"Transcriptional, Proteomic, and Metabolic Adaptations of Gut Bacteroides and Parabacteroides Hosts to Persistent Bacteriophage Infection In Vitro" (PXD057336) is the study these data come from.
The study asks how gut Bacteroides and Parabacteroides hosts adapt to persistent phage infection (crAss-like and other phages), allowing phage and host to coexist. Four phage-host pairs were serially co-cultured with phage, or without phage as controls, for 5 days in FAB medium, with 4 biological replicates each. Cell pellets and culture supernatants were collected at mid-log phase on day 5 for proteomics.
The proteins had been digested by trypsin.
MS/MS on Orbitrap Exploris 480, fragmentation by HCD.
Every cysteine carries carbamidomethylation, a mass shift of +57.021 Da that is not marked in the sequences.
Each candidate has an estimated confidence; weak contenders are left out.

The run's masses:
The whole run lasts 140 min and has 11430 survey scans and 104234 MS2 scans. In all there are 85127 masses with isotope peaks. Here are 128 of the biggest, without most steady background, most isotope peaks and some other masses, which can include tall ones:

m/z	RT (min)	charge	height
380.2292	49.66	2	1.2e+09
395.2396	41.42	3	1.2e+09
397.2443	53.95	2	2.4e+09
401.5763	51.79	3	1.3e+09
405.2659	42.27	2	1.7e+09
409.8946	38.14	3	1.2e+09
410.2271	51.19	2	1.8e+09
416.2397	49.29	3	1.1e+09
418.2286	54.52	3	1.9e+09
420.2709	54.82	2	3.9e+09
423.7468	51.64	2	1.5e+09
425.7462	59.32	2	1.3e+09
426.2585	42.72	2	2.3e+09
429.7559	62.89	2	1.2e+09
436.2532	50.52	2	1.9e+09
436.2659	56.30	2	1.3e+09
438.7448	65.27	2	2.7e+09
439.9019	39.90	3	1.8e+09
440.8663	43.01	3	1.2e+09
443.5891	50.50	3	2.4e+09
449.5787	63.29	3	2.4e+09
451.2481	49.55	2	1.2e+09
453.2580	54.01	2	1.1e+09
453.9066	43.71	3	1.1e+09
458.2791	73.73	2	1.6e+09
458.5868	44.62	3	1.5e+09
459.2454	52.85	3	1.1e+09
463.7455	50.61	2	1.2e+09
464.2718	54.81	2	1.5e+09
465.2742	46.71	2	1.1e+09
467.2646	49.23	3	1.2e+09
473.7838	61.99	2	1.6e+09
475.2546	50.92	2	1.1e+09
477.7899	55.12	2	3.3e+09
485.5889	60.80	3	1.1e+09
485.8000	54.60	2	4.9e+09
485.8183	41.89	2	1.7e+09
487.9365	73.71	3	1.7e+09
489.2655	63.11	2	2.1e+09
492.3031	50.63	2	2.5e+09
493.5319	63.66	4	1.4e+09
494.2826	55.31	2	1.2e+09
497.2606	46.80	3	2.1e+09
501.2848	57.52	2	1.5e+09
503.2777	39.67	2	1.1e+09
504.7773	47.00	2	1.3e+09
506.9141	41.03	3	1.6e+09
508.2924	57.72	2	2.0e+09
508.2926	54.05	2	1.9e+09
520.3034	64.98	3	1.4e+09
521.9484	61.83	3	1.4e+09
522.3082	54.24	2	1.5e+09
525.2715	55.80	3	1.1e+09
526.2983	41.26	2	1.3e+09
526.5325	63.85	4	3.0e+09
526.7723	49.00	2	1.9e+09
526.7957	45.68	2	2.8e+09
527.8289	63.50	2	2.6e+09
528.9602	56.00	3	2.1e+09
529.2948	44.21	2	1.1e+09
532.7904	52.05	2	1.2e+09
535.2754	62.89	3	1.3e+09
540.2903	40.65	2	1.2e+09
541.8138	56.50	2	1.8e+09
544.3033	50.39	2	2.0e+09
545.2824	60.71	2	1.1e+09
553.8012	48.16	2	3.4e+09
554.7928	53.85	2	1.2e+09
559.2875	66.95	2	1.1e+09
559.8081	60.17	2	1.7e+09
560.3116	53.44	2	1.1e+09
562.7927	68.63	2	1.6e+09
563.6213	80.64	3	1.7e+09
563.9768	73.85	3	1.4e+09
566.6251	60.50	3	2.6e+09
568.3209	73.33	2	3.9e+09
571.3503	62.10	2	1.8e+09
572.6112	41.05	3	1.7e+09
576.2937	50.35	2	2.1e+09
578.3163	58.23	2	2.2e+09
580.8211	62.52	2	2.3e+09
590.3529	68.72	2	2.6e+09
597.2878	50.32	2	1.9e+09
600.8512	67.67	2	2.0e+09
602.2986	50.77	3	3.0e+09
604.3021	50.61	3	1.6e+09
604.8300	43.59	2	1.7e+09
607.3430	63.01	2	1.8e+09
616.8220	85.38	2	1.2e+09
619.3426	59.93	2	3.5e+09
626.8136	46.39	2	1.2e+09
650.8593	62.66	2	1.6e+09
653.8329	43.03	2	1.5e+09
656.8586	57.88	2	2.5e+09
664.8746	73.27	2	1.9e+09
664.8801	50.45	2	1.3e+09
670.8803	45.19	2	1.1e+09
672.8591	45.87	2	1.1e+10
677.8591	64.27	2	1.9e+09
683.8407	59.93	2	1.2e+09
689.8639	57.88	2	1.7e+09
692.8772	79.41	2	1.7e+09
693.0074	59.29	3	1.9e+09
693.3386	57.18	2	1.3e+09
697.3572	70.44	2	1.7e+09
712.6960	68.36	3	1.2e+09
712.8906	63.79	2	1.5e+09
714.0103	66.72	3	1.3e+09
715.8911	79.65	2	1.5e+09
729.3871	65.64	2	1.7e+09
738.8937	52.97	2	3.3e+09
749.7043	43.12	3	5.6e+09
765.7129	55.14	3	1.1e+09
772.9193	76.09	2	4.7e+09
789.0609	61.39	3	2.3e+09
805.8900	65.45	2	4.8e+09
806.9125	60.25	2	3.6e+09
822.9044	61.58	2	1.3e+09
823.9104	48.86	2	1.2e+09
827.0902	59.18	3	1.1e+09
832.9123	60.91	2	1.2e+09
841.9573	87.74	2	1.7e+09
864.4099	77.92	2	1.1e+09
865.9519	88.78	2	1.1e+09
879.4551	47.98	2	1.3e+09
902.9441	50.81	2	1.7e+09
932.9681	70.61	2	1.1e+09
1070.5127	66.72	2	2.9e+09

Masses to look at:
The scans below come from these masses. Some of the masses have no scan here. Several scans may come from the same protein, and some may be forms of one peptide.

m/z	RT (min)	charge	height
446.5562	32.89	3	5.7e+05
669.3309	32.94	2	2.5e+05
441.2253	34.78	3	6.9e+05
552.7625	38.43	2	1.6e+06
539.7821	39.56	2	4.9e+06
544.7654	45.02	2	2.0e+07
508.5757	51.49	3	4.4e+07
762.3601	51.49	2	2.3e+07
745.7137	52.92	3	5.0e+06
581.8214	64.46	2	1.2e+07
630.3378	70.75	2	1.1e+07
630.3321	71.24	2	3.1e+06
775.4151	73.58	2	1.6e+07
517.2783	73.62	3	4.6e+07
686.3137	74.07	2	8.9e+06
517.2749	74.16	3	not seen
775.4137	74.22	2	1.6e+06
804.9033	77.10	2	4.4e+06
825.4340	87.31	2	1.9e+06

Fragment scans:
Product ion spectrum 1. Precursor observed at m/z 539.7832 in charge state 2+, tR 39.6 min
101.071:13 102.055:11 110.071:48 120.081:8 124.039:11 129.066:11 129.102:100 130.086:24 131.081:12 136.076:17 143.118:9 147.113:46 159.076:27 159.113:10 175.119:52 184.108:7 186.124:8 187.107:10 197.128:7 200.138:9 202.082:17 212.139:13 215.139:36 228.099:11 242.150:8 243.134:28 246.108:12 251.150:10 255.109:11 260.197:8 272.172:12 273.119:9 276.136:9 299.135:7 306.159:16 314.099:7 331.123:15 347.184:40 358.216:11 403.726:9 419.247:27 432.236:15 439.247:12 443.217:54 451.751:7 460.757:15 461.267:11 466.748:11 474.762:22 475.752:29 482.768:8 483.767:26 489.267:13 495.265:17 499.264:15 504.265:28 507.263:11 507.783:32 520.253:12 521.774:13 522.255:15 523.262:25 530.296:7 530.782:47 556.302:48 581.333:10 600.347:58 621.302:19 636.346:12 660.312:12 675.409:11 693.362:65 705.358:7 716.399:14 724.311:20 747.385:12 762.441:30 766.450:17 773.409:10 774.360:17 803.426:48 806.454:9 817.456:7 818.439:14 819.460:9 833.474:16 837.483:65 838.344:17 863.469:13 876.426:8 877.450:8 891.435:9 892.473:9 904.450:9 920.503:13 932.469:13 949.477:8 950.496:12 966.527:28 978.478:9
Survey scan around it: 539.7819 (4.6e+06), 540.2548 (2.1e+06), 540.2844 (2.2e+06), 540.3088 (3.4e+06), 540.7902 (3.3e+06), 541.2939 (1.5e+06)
Matches:
* AGSGLHIHMR [99%]
From: Glutamine synthetase (DWX27_13175, A0A412P7W7, Bacteroides intestinalis)
Fragment annotation: 175.119 -> y1; 306.159 -> y2; 443.217 -> y3; 556.302 -> y4; 693.362 -> y5; 347.184 -> y5^2; 403.726 -> y6^2; 863.469 -> y7; 432.236 -> y7^2; 950.496 -> y8; 475.752 -> y8^2; 504.265 -> y9^2; 129.066 -> b2; 273.119 -> b4; 523.262 -> b6; 636.346 -> b7; 773.409 -> b8; 904.450 -> b9; 466.748 -> y8-H2O^2; 255.109 -> b4-H2O; 101.071 -> a2; 495.265 -> a6; 530.782 -> p-H2O^2; 202.082 -> int GSG; 110.071 -> imm H

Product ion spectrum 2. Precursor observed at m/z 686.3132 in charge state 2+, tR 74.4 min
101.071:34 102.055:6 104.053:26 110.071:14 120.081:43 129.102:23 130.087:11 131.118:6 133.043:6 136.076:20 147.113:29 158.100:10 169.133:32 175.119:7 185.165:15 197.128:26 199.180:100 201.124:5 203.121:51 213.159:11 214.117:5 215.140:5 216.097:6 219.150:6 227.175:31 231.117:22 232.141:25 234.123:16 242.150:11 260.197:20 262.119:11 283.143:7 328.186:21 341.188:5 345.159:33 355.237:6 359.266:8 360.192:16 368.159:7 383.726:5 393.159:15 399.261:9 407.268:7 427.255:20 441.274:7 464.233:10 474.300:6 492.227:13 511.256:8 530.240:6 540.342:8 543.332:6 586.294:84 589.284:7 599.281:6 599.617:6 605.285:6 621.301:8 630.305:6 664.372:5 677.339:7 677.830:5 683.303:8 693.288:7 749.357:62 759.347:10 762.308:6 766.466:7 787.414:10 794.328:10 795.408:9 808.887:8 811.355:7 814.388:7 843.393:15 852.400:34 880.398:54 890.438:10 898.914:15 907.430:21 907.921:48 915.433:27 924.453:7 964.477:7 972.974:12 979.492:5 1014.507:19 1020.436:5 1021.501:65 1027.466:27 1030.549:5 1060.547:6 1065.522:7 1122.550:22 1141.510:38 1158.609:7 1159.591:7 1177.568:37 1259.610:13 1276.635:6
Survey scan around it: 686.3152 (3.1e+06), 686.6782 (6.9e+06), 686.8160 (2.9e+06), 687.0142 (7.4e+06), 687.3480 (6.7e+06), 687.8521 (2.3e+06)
Matches:
* MVNFMYPAADGR [99%]
From: Glutamine synthetase (DWX27_13175, A0A412P7W7, Bacteroides intestinalis)
Fragment annotation: 175.119 -> y1; 232.141 -> y2; 586.294 -> y6; 749.357 -> y7; 880.398 -> y8; 1027.466 -> y9; 1141.510 -> y10; 231.117 -> b2; 345.159 -> b3; 492.227 -> b4; 203.121 -> a2; 464.233 -> a4; 393.159 -> int NFM; 104.053 -> imm M; 120.081 -> imm F; 136.076 -> imm Y
Probable second peptide in the scan: LLQSVEEHTPEMQEFIK [z=3] - 147.113 -> y1; 227.175 -> b2; 260.197 -> y2; 355.237 -> b3; 407.268 -> y3; 795.408 -> y6; 924.453 -> y7; 1021.501 -> y8; 1122.550 -> y9; 1259.610 -> y10

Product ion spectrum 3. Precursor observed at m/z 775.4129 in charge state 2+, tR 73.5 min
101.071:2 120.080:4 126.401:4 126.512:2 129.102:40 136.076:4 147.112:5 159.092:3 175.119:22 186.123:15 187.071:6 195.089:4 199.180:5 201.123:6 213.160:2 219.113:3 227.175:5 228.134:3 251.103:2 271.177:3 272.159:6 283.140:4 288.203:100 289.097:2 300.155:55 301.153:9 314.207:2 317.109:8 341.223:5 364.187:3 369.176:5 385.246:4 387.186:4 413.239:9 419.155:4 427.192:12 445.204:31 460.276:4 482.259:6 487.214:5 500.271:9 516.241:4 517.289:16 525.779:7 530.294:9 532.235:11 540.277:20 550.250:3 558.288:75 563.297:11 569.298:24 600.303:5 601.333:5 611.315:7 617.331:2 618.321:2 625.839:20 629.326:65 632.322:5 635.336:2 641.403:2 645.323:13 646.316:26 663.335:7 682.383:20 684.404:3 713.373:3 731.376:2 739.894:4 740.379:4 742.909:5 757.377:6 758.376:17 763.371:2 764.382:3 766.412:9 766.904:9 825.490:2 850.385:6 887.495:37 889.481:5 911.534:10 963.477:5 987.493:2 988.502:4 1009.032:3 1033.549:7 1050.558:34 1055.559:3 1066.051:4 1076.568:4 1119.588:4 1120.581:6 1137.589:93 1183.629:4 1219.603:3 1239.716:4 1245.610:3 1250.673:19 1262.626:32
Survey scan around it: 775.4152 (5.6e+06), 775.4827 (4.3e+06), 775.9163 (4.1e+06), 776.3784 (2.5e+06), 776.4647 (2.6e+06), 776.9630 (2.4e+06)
Matches:
* ADIISYIKENDIR [99%]
From: Glutamine synthetase (DWX27_13175, A0A412P7W7, Bacteroides intestinalis)
Fragment annotation: 175.119 -> y1; 288.203 -> y2; 646.316 -> y5; 887.495 -> y7; 1050.558 -> y8; 525.779 -> y8^2; 1137.589 -> y9; 569.298 -> y9^2; 1250.673 -> y10; 625.839 -> y10^2; 682.383 -> y11^2; 739.894 -> y12^2; 187.071 -> b2; 300.155 -> b3; 413.239 -> b4; 500.271 -> b5; 663.335 -> b6; 1033.549 -> b9; 1262.626 -> b11; 271.177 -> y2-NH3; 757.377 -> y6-NH3; 1119.588 -> y9-H2O; 617.331 -> y10-NH3^2; 731.376 -> y12-NH3^2; 482.259 -> b5-H2O; 645.323 -> b6-H2O; 1245.610 -> b11-NH3; 272.159 -> a3; 385.246 -> a4; 635.336 -> a6; 766.412 -> p-H2O^2; 766.904 -> p-NH3^2; 199.180 -> int II-CO; 201.123 -> int IS; 227.175 -> int II; 251.103 -> int SY; 314.207 -> int IIS; 364.187 -> int ISY; 487.214 -> int KEND; 136.076 -> imm Y

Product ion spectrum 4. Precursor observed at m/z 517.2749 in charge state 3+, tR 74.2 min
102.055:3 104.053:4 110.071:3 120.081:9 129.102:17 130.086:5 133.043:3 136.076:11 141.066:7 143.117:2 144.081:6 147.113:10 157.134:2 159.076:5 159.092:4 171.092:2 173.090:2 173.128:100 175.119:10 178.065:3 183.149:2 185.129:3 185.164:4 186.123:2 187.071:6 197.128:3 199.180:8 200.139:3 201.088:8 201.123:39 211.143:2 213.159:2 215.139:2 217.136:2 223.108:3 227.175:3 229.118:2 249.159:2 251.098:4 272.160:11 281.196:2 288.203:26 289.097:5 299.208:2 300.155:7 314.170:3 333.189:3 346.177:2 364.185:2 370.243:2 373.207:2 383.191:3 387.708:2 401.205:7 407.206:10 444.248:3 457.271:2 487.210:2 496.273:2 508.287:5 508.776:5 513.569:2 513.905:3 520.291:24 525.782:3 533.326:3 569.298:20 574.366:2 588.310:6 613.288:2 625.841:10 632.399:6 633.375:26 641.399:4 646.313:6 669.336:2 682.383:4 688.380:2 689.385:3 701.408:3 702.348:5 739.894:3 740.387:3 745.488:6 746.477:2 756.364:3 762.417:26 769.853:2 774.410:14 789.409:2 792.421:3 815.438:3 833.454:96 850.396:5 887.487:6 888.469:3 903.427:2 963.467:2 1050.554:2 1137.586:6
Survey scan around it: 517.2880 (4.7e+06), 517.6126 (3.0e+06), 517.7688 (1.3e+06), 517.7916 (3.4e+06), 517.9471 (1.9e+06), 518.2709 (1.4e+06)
The same neutral mass as scan 3, at another charge. Shared peaks include scan 3's y7, y8, y8^2, y9, y9^2, y10^2, y11^2 and y12^2.
Matches:
* ADIISYIKENDIR [90%]
From: Glutamine synthetase (DWX27_13175, A0A412P7W7, Bacteroides intestinalis)
Fragment annotation: 175.119 -> y1; 288.203 -> y2; 646.313 -> y5; 774.410 -> y6; 387.708 -> y6^2; 887.487 -> y7; 444.248 -> y7^2; 1050.554 -> y8; 525.782 -> y8^2; 1137.586 -> y9; 569.298 -> y9^2; 625.841 -> y10^2; 682.383 -> y11^2; 739.894 -> y12^2; 187.071 -> b2; 300.155 -> b3; 159.076 -> a2; 272.160 -> a3; 346.177 -> int ISY-H2O; 364.185 -> int ISY; 487.210 -> int KEND; 102.055 -> imm E; 136.076 -> imm Y
Probable second peptide in the scan: SIAEIITMR [z=2] - 201.123 -> b2; 401.205 -> b4; 407.206 -> y3; 520.291 -> y4; 633.375 -> y5; 762.417 -> y6; 833.454 -> y7

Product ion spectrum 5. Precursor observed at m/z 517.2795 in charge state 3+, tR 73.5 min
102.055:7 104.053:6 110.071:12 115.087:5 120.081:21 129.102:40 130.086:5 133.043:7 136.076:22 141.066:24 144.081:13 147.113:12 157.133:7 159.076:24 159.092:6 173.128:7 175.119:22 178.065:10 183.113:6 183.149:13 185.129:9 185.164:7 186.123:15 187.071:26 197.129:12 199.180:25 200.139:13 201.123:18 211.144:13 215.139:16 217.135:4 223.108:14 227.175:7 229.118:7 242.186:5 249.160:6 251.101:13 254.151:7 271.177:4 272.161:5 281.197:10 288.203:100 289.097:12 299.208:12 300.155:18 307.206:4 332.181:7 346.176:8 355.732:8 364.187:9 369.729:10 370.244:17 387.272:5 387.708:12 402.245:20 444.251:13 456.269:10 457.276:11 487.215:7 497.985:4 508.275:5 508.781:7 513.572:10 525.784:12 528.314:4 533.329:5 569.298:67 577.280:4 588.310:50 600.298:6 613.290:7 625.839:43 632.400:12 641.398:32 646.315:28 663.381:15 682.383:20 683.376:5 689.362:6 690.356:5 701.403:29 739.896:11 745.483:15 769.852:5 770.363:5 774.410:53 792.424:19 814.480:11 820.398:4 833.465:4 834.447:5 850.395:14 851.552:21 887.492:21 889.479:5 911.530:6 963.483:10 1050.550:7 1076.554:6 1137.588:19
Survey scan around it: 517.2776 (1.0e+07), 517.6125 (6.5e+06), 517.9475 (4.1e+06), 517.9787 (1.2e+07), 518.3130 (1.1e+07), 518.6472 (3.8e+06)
Same neutral mass as scan 3, in a different charge state and at about the same time. The peaks in common include that scan's y7, y8, y8^2, y9, y9^2, y10^2, y11^2 and y12^2.
Matches:
* ADIISYIKENDIR [99%]
From: Glutamine synthetase (DWX27_13175, A0A412P7W7, Bacteroides intestinalis)
Fragment annotation: 175.119 -> y1; 288.203 -> y2; 646.315 -> y5; 774.410 -> y6; 387.708 -> y6^2; 887.492 -> y7; 444.251 -> y7^2; 1050.550 -> y8; 525.784 -> y8^2; 1137.588 -> y9; 569.298 -> y9^2; 625.839 -> y10^2; 682.383 -> y11^2; 739.896 -> y12^2; 187.071 -> b2; 300.155 -> b3; 271.177 -> y2-NH3; 508.275 -> b9-H2O^2; 159.076 -> a2; 272.161 -> a3; 346.176 -> int ISY-H2O; 364.187 -> int ISY; 487.215 -> int KEND; 102.055 -> imm E; 136.076 -> imm Y
Probable second peptide in the scan: ALKGTGIPLIADGGLR [z=3] - 185.129 -> b2; 370.244 -> b4; 402.245 -> y4; 528.314 -> b6; 588.310 -> y6; 641.398 -> b7; 814.480 -> y8; 911.530 -> y9

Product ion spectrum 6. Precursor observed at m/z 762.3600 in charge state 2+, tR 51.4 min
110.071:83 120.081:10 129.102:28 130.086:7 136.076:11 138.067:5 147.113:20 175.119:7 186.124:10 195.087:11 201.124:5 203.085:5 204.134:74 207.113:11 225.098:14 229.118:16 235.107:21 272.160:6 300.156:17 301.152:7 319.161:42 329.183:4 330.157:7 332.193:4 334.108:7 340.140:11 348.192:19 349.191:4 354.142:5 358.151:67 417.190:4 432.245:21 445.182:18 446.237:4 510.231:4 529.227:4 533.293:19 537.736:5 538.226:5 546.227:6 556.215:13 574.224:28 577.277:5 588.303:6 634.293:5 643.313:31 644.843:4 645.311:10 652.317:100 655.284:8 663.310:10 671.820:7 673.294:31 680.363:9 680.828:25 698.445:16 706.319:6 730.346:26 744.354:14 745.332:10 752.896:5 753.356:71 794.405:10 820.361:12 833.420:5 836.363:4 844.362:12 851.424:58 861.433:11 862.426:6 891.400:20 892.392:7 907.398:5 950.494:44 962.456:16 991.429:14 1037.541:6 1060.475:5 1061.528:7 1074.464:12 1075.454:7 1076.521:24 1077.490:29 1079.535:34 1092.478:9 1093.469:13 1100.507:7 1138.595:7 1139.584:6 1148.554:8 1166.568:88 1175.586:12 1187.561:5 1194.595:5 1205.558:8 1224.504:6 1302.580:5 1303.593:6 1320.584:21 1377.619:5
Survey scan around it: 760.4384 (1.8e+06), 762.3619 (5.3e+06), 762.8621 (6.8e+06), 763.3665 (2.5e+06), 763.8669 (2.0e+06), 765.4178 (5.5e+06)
Matches:
* YGHSEVGNFTLDGK [99%]
From: Glutamine synthetase (DWX27_13175, A0A412P7W7, Bacteroides intestinalis)
Fragment annotation: 147.113 -> y1; 204.134 -> y2; 319.161 -> y3; 432.245 -> y4; 533.293 -> y5; 680.363 -> y6; 794.405 -> y7; 851.424 -> y8; 950.494 -> y9; 1079.535 -> y10; 1166.568 -> y11; 652.317 -> y12^2; 680.828 -> y13^2; 358.151 -> b3; 445.182 -> b4; 574.224 -> b5; 673.294 -> b6; 844.362 -> b8; 991.429 -> b9; 1092.478 -> b10; 1205.558 -> b11; 1320.584 -> b12; 1377.619 -> b13; 129.102 -> y1-H2O; 130.086 -> y1-NH3; 186.124 -> y2-H2O; 301.152 -> y3-H2O; 833.420 -> y8-H2O; 1061.528 -> y10-H2O; 1148.554 -> y11-H2O; 643.313 -> y12-H2O^2; 671.820 -> y13-H2O^2; 340.140 -> b3-H2O; 556.215 -> b5-H2O; 655.284 -> b6-H2O; 1074.464 -> b10-H2O; 1075.454 -> b10-NH3; 537.736 -> b10-H2O^2; 538.226 -> b10-NH3^2; 1302.580 -> b12-H2O; 330.157 -> a3; 417.190 -> a4; 546.227 -> a5; 753.356 -> p-H2O^2; 195.087 -> int GH; 201.124 -> int EV-CO; 225.098 -> int HS; 229.118 -> int EV; 354.142 -> int HSE; 110.071 -> imm H; 120.081 -> imm F; 136.076 -> imm Y; 1303.593 -> b12-H2O+i

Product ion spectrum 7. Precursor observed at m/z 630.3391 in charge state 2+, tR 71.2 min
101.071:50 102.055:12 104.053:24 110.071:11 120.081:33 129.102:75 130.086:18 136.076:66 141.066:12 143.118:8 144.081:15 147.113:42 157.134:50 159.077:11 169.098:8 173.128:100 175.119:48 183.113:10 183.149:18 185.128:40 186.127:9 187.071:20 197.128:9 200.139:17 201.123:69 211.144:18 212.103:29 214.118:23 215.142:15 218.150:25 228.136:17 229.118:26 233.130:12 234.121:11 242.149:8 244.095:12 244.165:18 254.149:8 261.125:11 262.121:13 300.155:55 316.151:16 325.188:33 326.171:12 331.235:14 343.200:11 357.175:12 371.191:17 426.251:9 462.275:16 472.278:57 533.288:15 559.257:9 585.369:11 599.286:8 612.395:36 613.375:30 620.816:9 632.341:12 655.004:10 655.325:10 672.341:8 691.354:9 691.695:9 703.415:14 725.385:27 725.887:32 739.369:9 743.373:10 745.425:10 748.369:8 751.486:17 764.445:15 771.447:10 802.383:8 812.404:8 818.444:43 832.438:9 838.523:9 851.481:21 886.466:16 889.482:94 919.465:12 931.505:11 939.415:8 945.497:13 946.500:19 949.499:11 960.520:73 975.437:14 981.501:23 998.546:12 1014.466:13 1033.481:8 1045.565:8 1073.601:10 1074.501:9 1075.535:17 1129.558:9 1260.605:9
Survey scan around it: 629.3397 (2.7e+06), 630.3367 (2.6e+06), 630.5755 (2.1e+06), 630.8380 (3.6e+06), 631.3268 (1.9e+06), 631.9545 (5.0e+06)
Matches:
* ADLAADQLMIAK [99%]
From: Glutamine synthetase (DWX27_13175, A0A412P7W7, Bacteroides intestinalis)
Fragment annotation: 147.113 -> y1; 218.150 -> y2; 331.235 -> y3; 462.275 -> y4; 703.415 -> y6; 818.444 -> y7; 889.482 -> y8; 960.520 -> y9; 1073.601 -> y10; 187.071 -> b2; 300.155 -> b3; 371.191 -> b4; 129.102 -> y1-H2O; 130.086 -> y1-NH3; 200.139 -> y2-H2O; 201.123 -> y2-NH3; 159.077 -> a2; 343.200 -> a4; 357.175 -> int DQL; 101.071 -> imm Q; 104.053 -> imm M

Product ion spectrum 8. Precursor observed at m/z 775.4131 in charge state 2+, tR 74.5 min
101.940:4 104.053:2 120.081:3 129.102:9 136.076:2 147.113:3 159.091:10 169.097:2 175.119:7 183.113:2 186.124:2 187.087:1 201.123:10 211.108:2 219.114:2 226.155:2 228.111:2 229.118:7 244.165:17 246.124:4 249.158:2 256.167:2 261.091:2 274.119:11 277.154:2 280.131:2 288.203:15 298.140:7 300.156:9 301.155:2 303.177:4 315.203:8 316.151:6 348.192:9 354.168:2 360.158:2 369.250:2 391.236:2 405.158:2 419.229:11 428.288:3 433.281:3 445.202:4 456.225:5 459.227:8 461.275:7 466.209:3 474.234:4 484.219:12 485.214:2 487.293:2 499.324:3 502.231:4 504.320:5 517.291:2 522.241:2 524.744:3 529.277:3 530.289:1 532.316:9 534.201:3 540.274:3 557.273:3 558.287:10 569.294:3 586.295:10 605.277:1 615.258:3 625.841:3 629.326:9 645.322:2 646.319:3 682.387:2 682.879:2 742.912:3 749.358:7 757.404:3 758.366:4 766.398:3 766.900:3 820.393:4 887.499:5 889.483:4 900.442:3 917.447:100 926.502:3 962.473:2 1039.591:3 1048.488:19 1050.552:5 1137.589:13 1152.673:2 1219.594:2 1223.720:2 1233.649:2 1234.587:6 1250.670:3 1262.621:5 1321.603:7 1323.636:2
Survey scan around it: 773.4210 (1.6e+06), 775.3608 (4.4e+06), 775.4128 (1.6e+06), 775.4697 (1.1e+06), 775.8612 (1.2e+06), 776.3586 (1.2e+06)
Same precursor as scan 3. The peaks in common include scan 3's y5, y7, y8, y9, y9^2, y10, y10^2 and y11^2.
Matches:
* ADIISYIKENDIR [99%]
From: Glutamine synthetase (DWX27_13175, A0A412P7W7, Bacteroides intestinalis)
Fragment annotation: 175.119 -> y1; 288.203 -> y2; 646.319 -> y5; 887.499 -> y7; 1050.552 -> y8; 1137.589 -> y9; 569.294 -> y9^2; 1250.670 -> y10; 625.841 -> y10^2; 682.387 -> y11^2; 300.156 -> b3; 517.291 -> b9^2; 1262.621 -> b11; 1233.649 -> y10-NH3; 645.322 -> b6-H2O; 766.398 -> p-H2O^2; 766.900 -> p-NH3^2; 136.076 -> imm Y
Probable second peptide in the scan: EVSWMPAYGPEQR [z=2] - 229.118 -> b2; 303.177 -> y2; 316.151 -> b3; 502.231 -> b4; 529.277 -> y4; 586.295 -> y5; 749.358 -> y6; 820.393 -> y7; 917.447 -> y8; 1048.488 -> y9; 1321.603 -> y11

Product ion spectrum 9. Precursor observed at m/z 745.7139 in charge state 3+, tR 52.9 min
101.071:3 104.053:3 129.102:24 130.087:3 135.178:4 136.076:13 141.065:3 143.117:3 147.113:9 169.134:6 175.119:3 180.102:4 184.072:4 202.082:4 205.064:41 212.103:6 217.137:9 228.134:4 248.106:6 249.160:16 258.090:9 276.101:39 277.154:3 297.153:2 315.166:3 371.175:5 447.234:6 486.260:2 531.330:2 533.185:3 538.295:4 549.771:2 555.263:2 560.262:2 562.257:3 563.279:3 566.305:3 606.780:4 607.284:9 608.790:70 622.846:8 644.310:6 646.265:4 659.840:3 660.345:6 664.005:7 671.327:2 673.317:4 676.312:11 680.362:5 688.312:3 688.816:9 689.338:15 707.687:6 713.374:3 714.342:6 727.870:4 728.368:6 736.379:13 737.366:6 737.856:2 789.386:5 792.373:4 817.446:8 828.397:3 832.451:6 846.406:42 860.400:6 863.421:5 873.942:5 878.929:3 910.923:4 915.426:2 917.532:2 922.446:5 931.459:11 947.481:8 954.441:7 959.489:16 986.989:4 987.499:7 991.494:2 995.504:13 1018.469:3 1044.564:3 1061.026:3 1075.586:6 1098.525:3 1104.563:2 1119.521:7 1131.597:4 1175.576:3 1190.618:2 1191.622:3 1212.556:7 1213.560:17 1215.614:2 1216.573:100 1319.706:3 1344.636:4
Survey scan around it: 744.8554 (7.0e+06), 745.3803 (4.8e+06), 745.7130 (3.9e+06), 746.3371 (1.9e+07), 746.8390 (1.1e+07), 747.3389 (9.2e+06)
Matches:
* IMKDGQNQMLKDGVLSETAR picked at isotope +1 [90%]
From: Glutamine synthetase (DWX27_13175, A0A412P7W7, Bacteroides intestinalis)
Fragment annotation: 175.119 -> y1; 563.279 -> y5; 832.451 -> y8; 947.481 -> y9; 1075.586 -> y10; 538.295 -> y10^2; 1319.706 -> y12; 873.942 -> y16^2; 931.459 -> y17^2; 995.504 -> y18^2; 664.005 -> y18^3; 1061.026 -> y19^2; 707.687 -> y19^3; 915.426 -> b8; 922.446 -> y17-H2O^2; 986.989 -> y18-NH3^2; 217.137 -> a2; 101.071 -> imm Q; 104.053 -> imm M; 987.499 -> y18-NH3^2+i

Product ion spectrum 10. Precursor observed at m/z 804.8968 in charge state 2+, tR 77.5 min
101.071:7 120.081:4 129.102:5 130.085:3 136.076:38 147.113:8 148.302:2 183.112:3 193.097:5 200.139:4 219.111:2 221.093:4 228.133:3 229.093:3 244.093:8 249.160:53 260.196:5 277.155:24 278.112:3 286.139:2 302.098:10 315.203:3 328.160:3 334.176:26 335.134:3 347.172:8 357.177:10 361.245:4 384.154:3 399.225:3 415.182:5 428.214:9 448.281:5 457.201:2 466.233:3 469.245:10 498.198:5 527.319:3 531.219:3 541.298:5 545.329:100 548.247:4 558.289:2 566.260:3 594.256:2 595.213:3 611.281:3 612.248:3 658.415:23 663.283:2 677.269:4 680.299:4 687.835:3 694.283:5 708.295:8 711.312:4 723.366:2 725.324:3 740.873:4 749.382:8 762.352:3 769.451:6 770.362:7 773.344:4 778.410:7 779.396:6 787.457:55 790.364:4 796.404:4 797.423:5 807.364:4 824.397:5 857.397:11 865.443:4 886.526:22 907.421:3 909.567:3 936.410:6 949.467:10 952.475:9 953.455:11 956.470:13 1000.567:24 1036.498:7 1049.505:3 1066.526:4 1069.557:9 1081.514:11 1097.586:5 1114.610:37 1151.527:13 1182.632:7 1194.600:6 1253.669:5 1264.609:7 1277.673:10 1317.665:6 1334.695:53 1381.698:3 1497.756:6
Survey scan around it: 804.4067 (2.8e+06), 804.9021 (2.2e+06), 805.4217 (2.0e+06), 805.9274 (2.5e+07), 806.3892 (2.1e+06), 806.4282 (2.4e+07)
Matches:
* DGELLESSPEYTLR [90%]
From: Glutamine synthetase (DWX27_13175, A0A412P7W7, Bacteroides intestinalis)
Fragment annotation: 778.410 -> y6; 865.443 -> y7; 952.475 -> y8; 1081.514 -> y9; 1194.600 -> y10; 302.098 -> b3; 415.182 -> b4; 136.076 -> imm Y

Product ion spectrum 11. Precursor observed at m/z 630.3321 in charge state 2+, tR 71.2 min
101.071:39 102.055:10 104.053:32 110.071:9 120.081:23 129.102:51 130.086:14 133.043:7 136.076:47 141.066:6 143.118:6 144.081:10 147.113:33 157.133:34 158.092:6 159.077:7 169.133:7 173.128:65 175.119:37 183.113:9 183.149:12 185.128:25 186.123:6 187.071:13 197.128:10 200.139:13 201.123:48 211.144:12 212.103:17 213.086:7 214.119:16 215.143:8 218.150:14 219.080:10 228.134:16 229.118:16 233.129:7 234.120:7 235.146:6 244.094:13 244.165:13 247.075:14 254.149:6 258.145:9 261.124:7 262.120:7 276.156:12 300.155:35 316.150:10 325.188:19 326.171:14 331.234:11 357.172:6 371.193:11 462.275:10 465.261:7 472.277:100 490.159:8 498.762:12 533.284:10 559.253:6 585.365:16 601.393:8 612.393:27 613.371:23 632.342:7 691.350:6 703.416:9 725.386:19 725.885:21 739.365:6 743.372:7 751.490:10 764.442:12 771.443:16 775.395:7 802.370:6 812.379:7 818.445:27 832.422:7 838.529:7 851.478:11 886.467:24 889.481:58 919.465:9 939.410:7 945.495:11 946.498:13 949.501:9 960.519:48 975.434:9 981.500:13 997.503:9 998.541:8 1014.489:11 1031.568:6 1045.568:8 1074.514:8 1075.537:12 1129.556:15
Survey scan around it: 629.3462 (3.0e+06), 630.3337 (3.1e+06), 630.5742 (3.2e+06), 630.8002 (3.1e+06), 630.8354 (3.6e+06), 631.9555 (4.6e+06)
The same precursor as scan 7 and at about the same time. Recurring here: scan 7's y1, y2, y3, y4, y6, y7, y8 and y9.
Matches:
* ADLAADQLMIAK [90%]
From: Glutamine synthetase (DWX27_13175, A0A412P7W7, Bacteroides intestinalis)
Fragment annotation: 147.113 -> y1; 218.150 -> y2; 331.234 -> y3; 462.275 -> y4; 703.416 -> y6; 818.445 -> y7; 889.481 -> y8; 960.519 -> y9; 187.071 -> b2; 300.155 -> b3; 371.193 -> b4; 129.102 -> y1-H2O; 130.086 -> y1-NH3; 200.139 -> y2-H2O; 201.123 -> y2-NH3; 159.077 -> a2; 101.071 -> imm Q; 104.053 -> imm M
Probable second peptide in the scan: MDQDWIPVEK [z=2] - 247.075 -> b2; 276.156 -> y2; 472.277 -> y4; 490.159 -> b4; 585.365 -> y5; 771.443 -> y6; 886.467 -> y7; 1129.556 -> y9

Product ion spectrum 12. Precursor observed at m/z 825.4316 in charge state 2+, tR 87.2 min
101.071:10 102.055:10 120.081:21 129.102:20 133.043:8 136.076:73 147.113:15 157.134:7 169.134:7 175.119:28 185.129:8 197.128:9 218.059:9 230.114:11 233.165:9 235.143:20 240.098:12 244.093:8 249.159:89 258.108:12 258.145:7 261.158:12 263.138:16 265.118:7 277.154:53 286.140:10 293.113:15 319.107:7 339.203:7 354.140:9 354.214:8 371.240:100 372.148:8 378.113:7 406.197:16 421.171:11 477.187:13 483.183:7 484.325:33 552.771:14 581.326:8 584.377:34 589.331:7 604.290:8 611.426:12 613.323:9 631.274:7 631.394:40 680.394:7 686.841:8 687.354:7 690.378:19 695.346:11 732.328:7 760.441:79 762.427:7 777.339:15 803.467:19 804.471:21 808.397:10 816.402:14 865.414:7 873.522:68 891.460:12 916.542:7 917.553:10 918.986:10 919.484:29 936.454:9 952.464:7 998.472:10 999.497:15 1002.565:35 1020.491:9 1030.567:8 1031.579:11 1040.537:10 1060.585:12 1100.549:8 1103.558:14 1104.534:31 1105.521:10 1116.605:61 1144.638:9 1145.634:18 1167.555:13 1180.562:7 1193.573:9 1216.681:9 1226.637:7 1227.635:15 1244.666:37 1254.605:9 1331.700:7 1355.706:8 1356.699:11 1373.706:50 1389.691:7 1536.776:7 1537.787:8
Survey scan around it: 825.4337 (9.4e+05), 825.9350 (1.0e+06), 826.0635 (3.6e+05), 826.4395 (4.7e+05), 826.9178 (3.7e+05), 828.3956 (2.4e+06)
Matches:
* IYEQNEIEFLPVR [99%]
From: Glutamine synthetase (DWX27_13175, A0A412P7W7, Bacteroides intestinalis)
Fragment annotation: 175.119 -> y1; 371.240 -> y3; 484.325 -> y4; 631.394 -> y5; 760.441 -> y6; 873.522 -> y7; 1002.565 -> y8; 1116.605 -> y9; 1244.666 -> y10; 1373.706 -> y11; 687.354 -> y11^2; 1536.776 -> y12; 277.154 -> b2; 406.197 -> b3; 777.339 -> b6; 354.214 -> y3-NH3; 1226.637 -> y10-H2O; 1227.635 -> y10-NH3; 1355.706 -> y11-H2O; 1356.699 -> y11-NH3; 631.274 -> b5-NH3; 249.159 -> a2; 169.134 -> int PV-CO; 197.128 -> int PV; 230.114 -> int EQ-CO; 233.165 -> int FL-CO; 240.098 -> int EQ-H2O; 244.093 -> int NE; 258.108 -> int EQ; 261.158 -> int FL; 265.118 -> int YE-CO; 293.113 -> int YE; 421.171 -> int YEQ; 101.071 -> imm Q; 102.055 -> imm E; 120.081 -> imm F; 136.076 -> imm Y; 1537.787 -> y12+i

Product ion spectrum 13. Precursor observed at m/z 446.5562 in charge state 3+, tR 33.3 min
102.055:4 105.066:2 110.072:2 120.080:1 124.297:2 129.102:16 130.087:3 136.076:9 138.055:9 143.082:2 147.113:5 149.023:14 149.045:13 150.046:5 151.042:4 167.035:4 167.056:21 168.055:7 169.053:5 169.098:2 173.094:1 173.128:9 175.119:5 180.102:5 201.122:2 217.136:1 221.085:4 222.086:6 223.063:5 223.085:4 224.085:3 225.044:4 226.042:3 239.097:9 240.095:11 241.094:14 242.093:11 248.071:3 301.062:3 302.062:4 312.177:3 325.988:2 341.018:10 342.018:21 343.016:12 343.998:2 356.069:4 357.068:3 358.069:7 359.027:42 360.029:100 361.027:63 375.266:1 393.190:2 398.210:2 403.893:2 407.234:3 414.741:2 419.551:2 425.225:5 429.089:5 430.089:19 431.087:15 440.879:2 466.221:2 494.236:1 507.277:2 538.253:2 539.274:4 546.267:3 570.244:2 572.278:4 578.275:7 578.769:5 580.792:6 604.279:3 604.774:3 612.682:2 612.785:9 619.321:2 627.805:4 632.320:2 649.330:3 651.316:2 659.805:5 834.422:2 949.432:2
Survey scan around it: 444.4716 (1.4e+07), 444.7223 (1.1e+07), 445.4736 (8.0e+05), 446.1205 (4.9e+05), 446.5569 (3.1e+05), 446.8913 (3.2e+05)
Matches:
* IM(ox)KDGQNQM(ox)LK [90%]
From: Glutamine synthetase (DWX27_13175, A0A412P7W7, Bacteroides intestinalis)
Fragment annotation: 147.113 -> y1; 407.234 -> y3; 649.330 -> y5; 834.422 -> y7; 949.432 -> y8; 539.274 -> y9^2; 612.785 -> y10^2; 466.221 -> b8^2; 129.102 -> y1-H2O; 130.087 -> y1-NH3; 507.277 -> y9-CH4SO^2; 580.792 -> y10-CH4SO^2; 604.279 -> y10-NH3^2; 393.190 -> b7-H2O^2; 425.225 -> p-CH4SO^3; 440.879 -> p-NH3^3

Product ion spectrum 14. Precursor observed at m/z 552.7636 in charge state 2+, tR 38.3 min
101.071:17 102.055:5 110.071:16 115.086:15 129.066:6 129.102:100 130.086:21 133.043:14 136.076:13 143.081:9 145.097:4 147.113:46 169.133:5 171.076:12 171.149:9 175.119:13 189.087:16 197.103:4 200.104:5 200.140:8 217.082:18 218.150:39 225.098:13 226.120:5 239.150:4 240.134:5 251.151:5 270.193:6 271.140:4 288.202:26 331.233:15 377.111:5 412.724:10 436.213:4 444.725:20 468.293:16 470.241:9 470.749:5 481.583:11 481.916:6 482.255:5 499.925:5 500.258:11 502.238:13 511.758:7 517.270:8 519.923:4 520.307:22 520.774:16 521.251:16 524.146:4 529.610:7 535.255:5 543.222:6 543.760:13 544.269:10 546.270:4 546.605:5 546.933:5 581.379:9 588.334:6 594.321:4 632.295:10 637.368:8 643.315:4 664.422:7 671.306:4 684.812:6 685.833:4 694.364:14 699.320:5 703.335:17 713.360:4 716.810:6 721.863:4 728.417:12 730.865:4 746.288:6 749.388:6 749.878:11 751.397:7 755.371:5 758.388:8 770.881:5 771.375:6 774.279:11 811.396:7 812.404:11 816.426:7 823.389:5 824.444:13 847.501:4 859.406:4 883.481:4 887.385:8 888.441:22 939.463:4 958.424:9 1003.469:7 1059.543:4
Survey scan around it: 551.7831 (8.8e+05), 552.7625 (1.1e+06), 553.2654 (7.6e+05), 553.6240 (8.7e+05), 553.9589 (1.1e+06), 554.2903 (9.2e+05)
Matches:
* TDCM(ox)LHIAK [99%]
From: Glutamine synthetase (DWX27_13175, A0A412P7W7, Bacteroides intestinalis)
Fragment annotation: 147.113 -> y1; 218.150 -> y2; 331.233 -> y3; 468.293 -> y4; 581.379 -> y5; 728.417 -> y6; 888.441 -> y7; 444.725 -> y7^2; 1003.469 -> y8; 502.238 -> y8^2; 217.082 -> b2; 377.111 -> b3; 524.146 -> b4; 129.102 -> y1-H2O; 130.086 -> y1-NH3; 200.140 -> y2-H2O; 824.444 -> y7-CH4SO; 412.724 -> y7-CH4SO^2; 436.213 -> y7-NH3^2; 470.241 -> y8-CH4SO^2; 189.087 -> a2; 543.760 -> p-H2O^2; 110.071 -> imm H; 133.043 -> imm C(cam)

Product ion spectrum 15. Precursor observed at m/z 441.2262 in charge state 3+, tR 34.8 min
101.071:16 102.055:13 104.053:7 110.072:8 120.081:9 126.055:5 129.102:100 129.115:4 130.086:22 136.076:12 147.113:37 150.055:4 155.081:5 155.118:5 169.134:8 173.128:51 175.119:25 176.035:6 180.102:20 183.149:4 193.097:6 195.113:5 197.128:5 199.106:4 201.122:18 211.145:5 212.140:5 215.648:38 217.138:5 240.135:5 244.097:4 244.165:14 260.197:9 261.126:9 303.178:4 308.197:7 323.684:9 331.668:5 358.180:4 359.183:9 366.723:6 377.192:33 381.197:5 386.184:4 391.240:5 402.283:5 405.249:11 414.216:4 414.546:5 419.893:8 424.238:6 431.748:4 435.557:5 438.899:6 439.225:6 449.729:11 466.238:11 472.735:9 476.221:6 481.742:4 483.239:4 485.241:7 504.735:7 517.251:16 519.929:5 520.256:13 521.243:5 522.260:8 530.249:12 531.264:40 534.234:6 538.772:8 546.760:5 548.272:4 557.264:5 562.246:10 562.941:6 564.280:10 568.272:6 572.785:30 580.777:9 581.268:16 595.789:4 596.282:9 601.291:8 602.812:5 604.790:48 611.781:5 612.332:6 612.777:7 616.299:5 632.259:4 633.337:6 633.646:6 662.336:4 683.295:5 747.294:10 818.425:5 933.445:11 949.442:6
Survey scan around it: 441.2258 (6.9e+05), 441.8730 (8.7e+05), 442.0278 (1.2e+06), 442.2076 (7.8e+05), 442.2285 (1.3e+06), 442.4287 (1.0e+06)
Against scan 13, this peptide measures about 15.99 Da lighter. Recurring here: scan 13's y1. Moved by the same mass, divided by the ion's charge: that scan's y3 to 391.240, y5 to 633.337, y7 to 818.425, y8 to 933.445, y10^2 to 604.790.
Matches:
* IM(ox)KDGQNQMLK [99%]
From: Glutamine synthetase (DWX27_13175, A0A412P7W7, Bacteroides intestinalis)
Fragment annotation: 147.113 -> y1; 260.197 -> y2; 391.240 -> y3; 633.337 -> y5; 381.197 -> y6^2; 818.425 -> y7; 933.445 -> y8; 604.790 -> y10^2; 261.126 -> b2; 195.113 -> b3^2; 129.102 -> y1-H2O; 130.086 -> y1-NH3; 595.789 -> y10-H2O^2; 596.282 -> y10-NH3^2; 197.128 -> b2-CH4SO; 419.893 -> p-CH4SO^3; 101.071 -> imm Q; 104.053 -> imm M
Probable second peptide in the scan: VM(ox)RNPEDYGAR [z=3] - 175.119 -> y1; 303.178 -> y3; 466.238 -> y4; 517.251 -> b4; 581.268 -> y5

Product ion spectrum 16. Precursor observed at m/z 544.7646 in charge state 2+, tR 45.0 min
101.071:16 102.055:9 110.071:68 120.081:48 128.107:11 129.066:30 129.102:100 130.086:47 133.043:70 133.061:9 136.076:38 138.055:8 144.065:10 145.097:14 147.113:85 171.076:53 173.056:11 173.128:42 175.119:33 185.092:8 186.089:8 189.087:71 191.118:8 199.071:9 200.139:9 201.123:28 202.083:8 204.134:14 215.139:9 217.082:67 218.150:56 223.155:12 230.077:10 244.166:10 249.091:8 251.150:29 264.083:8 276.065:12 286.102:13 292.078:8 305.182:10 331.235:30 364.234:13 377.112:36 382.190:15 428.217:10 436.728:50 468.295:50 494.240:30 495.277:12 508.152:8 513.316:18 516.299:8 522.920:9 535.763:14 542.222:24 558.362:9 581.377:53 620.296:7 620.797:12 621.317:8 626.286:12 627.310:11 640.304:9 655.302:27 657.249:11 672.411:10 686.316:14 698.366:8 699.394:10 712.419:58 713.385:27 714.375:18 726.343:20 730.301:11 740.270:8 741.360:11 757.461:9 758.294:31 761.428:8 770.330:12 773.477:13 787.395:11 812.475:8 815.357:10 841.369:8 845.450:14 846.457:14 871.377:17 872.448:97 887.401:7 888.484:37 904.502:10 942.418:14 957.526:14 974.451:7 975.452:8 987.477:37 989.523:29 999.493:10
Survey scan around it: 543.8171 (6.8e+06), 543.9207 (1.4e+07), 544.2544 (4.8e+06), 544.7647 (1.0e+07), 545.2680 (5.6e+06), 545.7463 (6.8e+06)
Relative to scan 14, this peptide measures about 16.00 Da lighter. Recurring here: scan 14's b2, b3, y1, y2, y3, y4 and y5. Moved by the same mass, divided by the ion's charge: scan 14's b4 to 508.152, y6 to 712.419, y7 to 872.448, y7^2 to 436.728, y8 to 987.477.
Matches:
* TDCMLHIAK [99%]
From: Glutamine synthetase (DWX27_13175, A0A412P7W7, Bacteroides intestinalis)
Fragment annotation: 147.113 -> y1; 218.150 -> y2; 331.235 -> y3; 468.295 -> y4; 581.377 -> y5; 712.419 -> y6; 872.448 -> y7; 436.728 -> y7^2; 987.477 -> y8; 494.240 -> y8^2; 217.082 -> b2; 377.112 -> b3; 508.152 -> b4; 758.294 -> b6; 871.377 -> b7; 942.418 -> b8; 129.102 -> y1-H2O; 130.086 -> y1-NH3; 200.139 -> y2-H2O; 201.123 -> y2-NH3; 428.217 -> y7-NH3^2; 199.071 -> b2-H2O; 189.087 -> a2; 730.301 -> a6; 535.763 -> p-H2O^2; 223.155 -> int LH-CO; 251.150 -> int LH; 264.083 -> int CM-CO; 276.065 -> int DC; 292.078 -> int CM; 364.234 -> int LHI; 382.190 -> int MLH; 495.277 -> int MLHI; 542.222 -> int CMLH; 110.071 -> imm H; 133.043 -> imm C(cam)

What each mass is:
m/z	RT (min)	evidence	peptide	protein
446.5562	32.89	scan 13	IM(ox)KDGQNQM(ox)LK	Glutamine synthetase (A0A412P7W7)
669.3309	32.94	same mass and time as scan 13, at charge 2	IM(ox)KDGQNQM(ox)LK	Glutamine synthetase (A0A412P7W7)
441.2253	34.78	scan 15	IM(ox)KDGQNQMLK	Glutamine synthetase (A0A412P7W7)
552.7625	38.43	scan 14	TDCM(ox)LHIAK	Glutamine synthetase (A0A412P7W7)
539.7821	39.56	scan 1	AGSGLHIHMR	Glutamine synthetase (A0A412P7W7)
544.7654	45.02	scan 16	TDCMLHIAK	Glutamine synthetase (A0A412P7W7)
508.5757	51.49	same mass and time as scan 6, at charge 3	YGHSEVGNFTLDGK	Glutamine synthetase (A0A412P7W7)
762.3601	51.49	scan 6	YGHSEVGNFTLDGK	Glutamine synthetase (A0A412P7W7)
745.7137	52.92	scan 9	IMKDGQNQMLKDGVLSETAR picked at isotope +1	Glutamine synthetase (A0A412P7W7)
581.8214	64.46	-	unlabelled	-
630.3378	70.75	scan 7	ADLAADQLMIAK	Glutamine synthetase (A0A412P7W7)
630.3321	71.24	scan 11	ADLAADQLMIAK	Glutamine synthetase (A0A412P7W7)
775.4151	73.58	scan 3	ADIISYIKENDIR	Glutamine synthetase (A0A412P7W7)
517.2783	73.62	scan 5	ADIISYIKENDIR	Glutamine synthetase (A0A412P7W7)
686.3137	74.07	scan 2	MVNFMYPAADGR	Glutamine synthetase (A0A412P7W7)
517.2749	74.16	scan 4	ADIISYIKENDIR	Glutamine synthetase (A0A412P7W7)
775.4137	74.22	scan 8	ADIISYIKENDIR	Glutamine synthetase (A0A412P7W7)
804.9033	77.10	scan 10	DGELLESSPEYTLR	Glutamine synthetase (A0A412P7W7)
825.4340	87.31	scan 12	IYEQNEIEFLPVR	Glutamine synthetase (A0A412P7W7)

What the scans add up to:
- Scans 1, 2, 3, 4, 5, 6, 7, 8, 9, 10, 11, 12, 13, 14, 15 and 16: 10 peptides of Glutamine synthetase (DWX27_13175, A0A412P7W7, Bacteroides intestinalis). These scans cover residues 26-50, 120-133, 187-195, 202-240 and 265-294 of its 500 residues.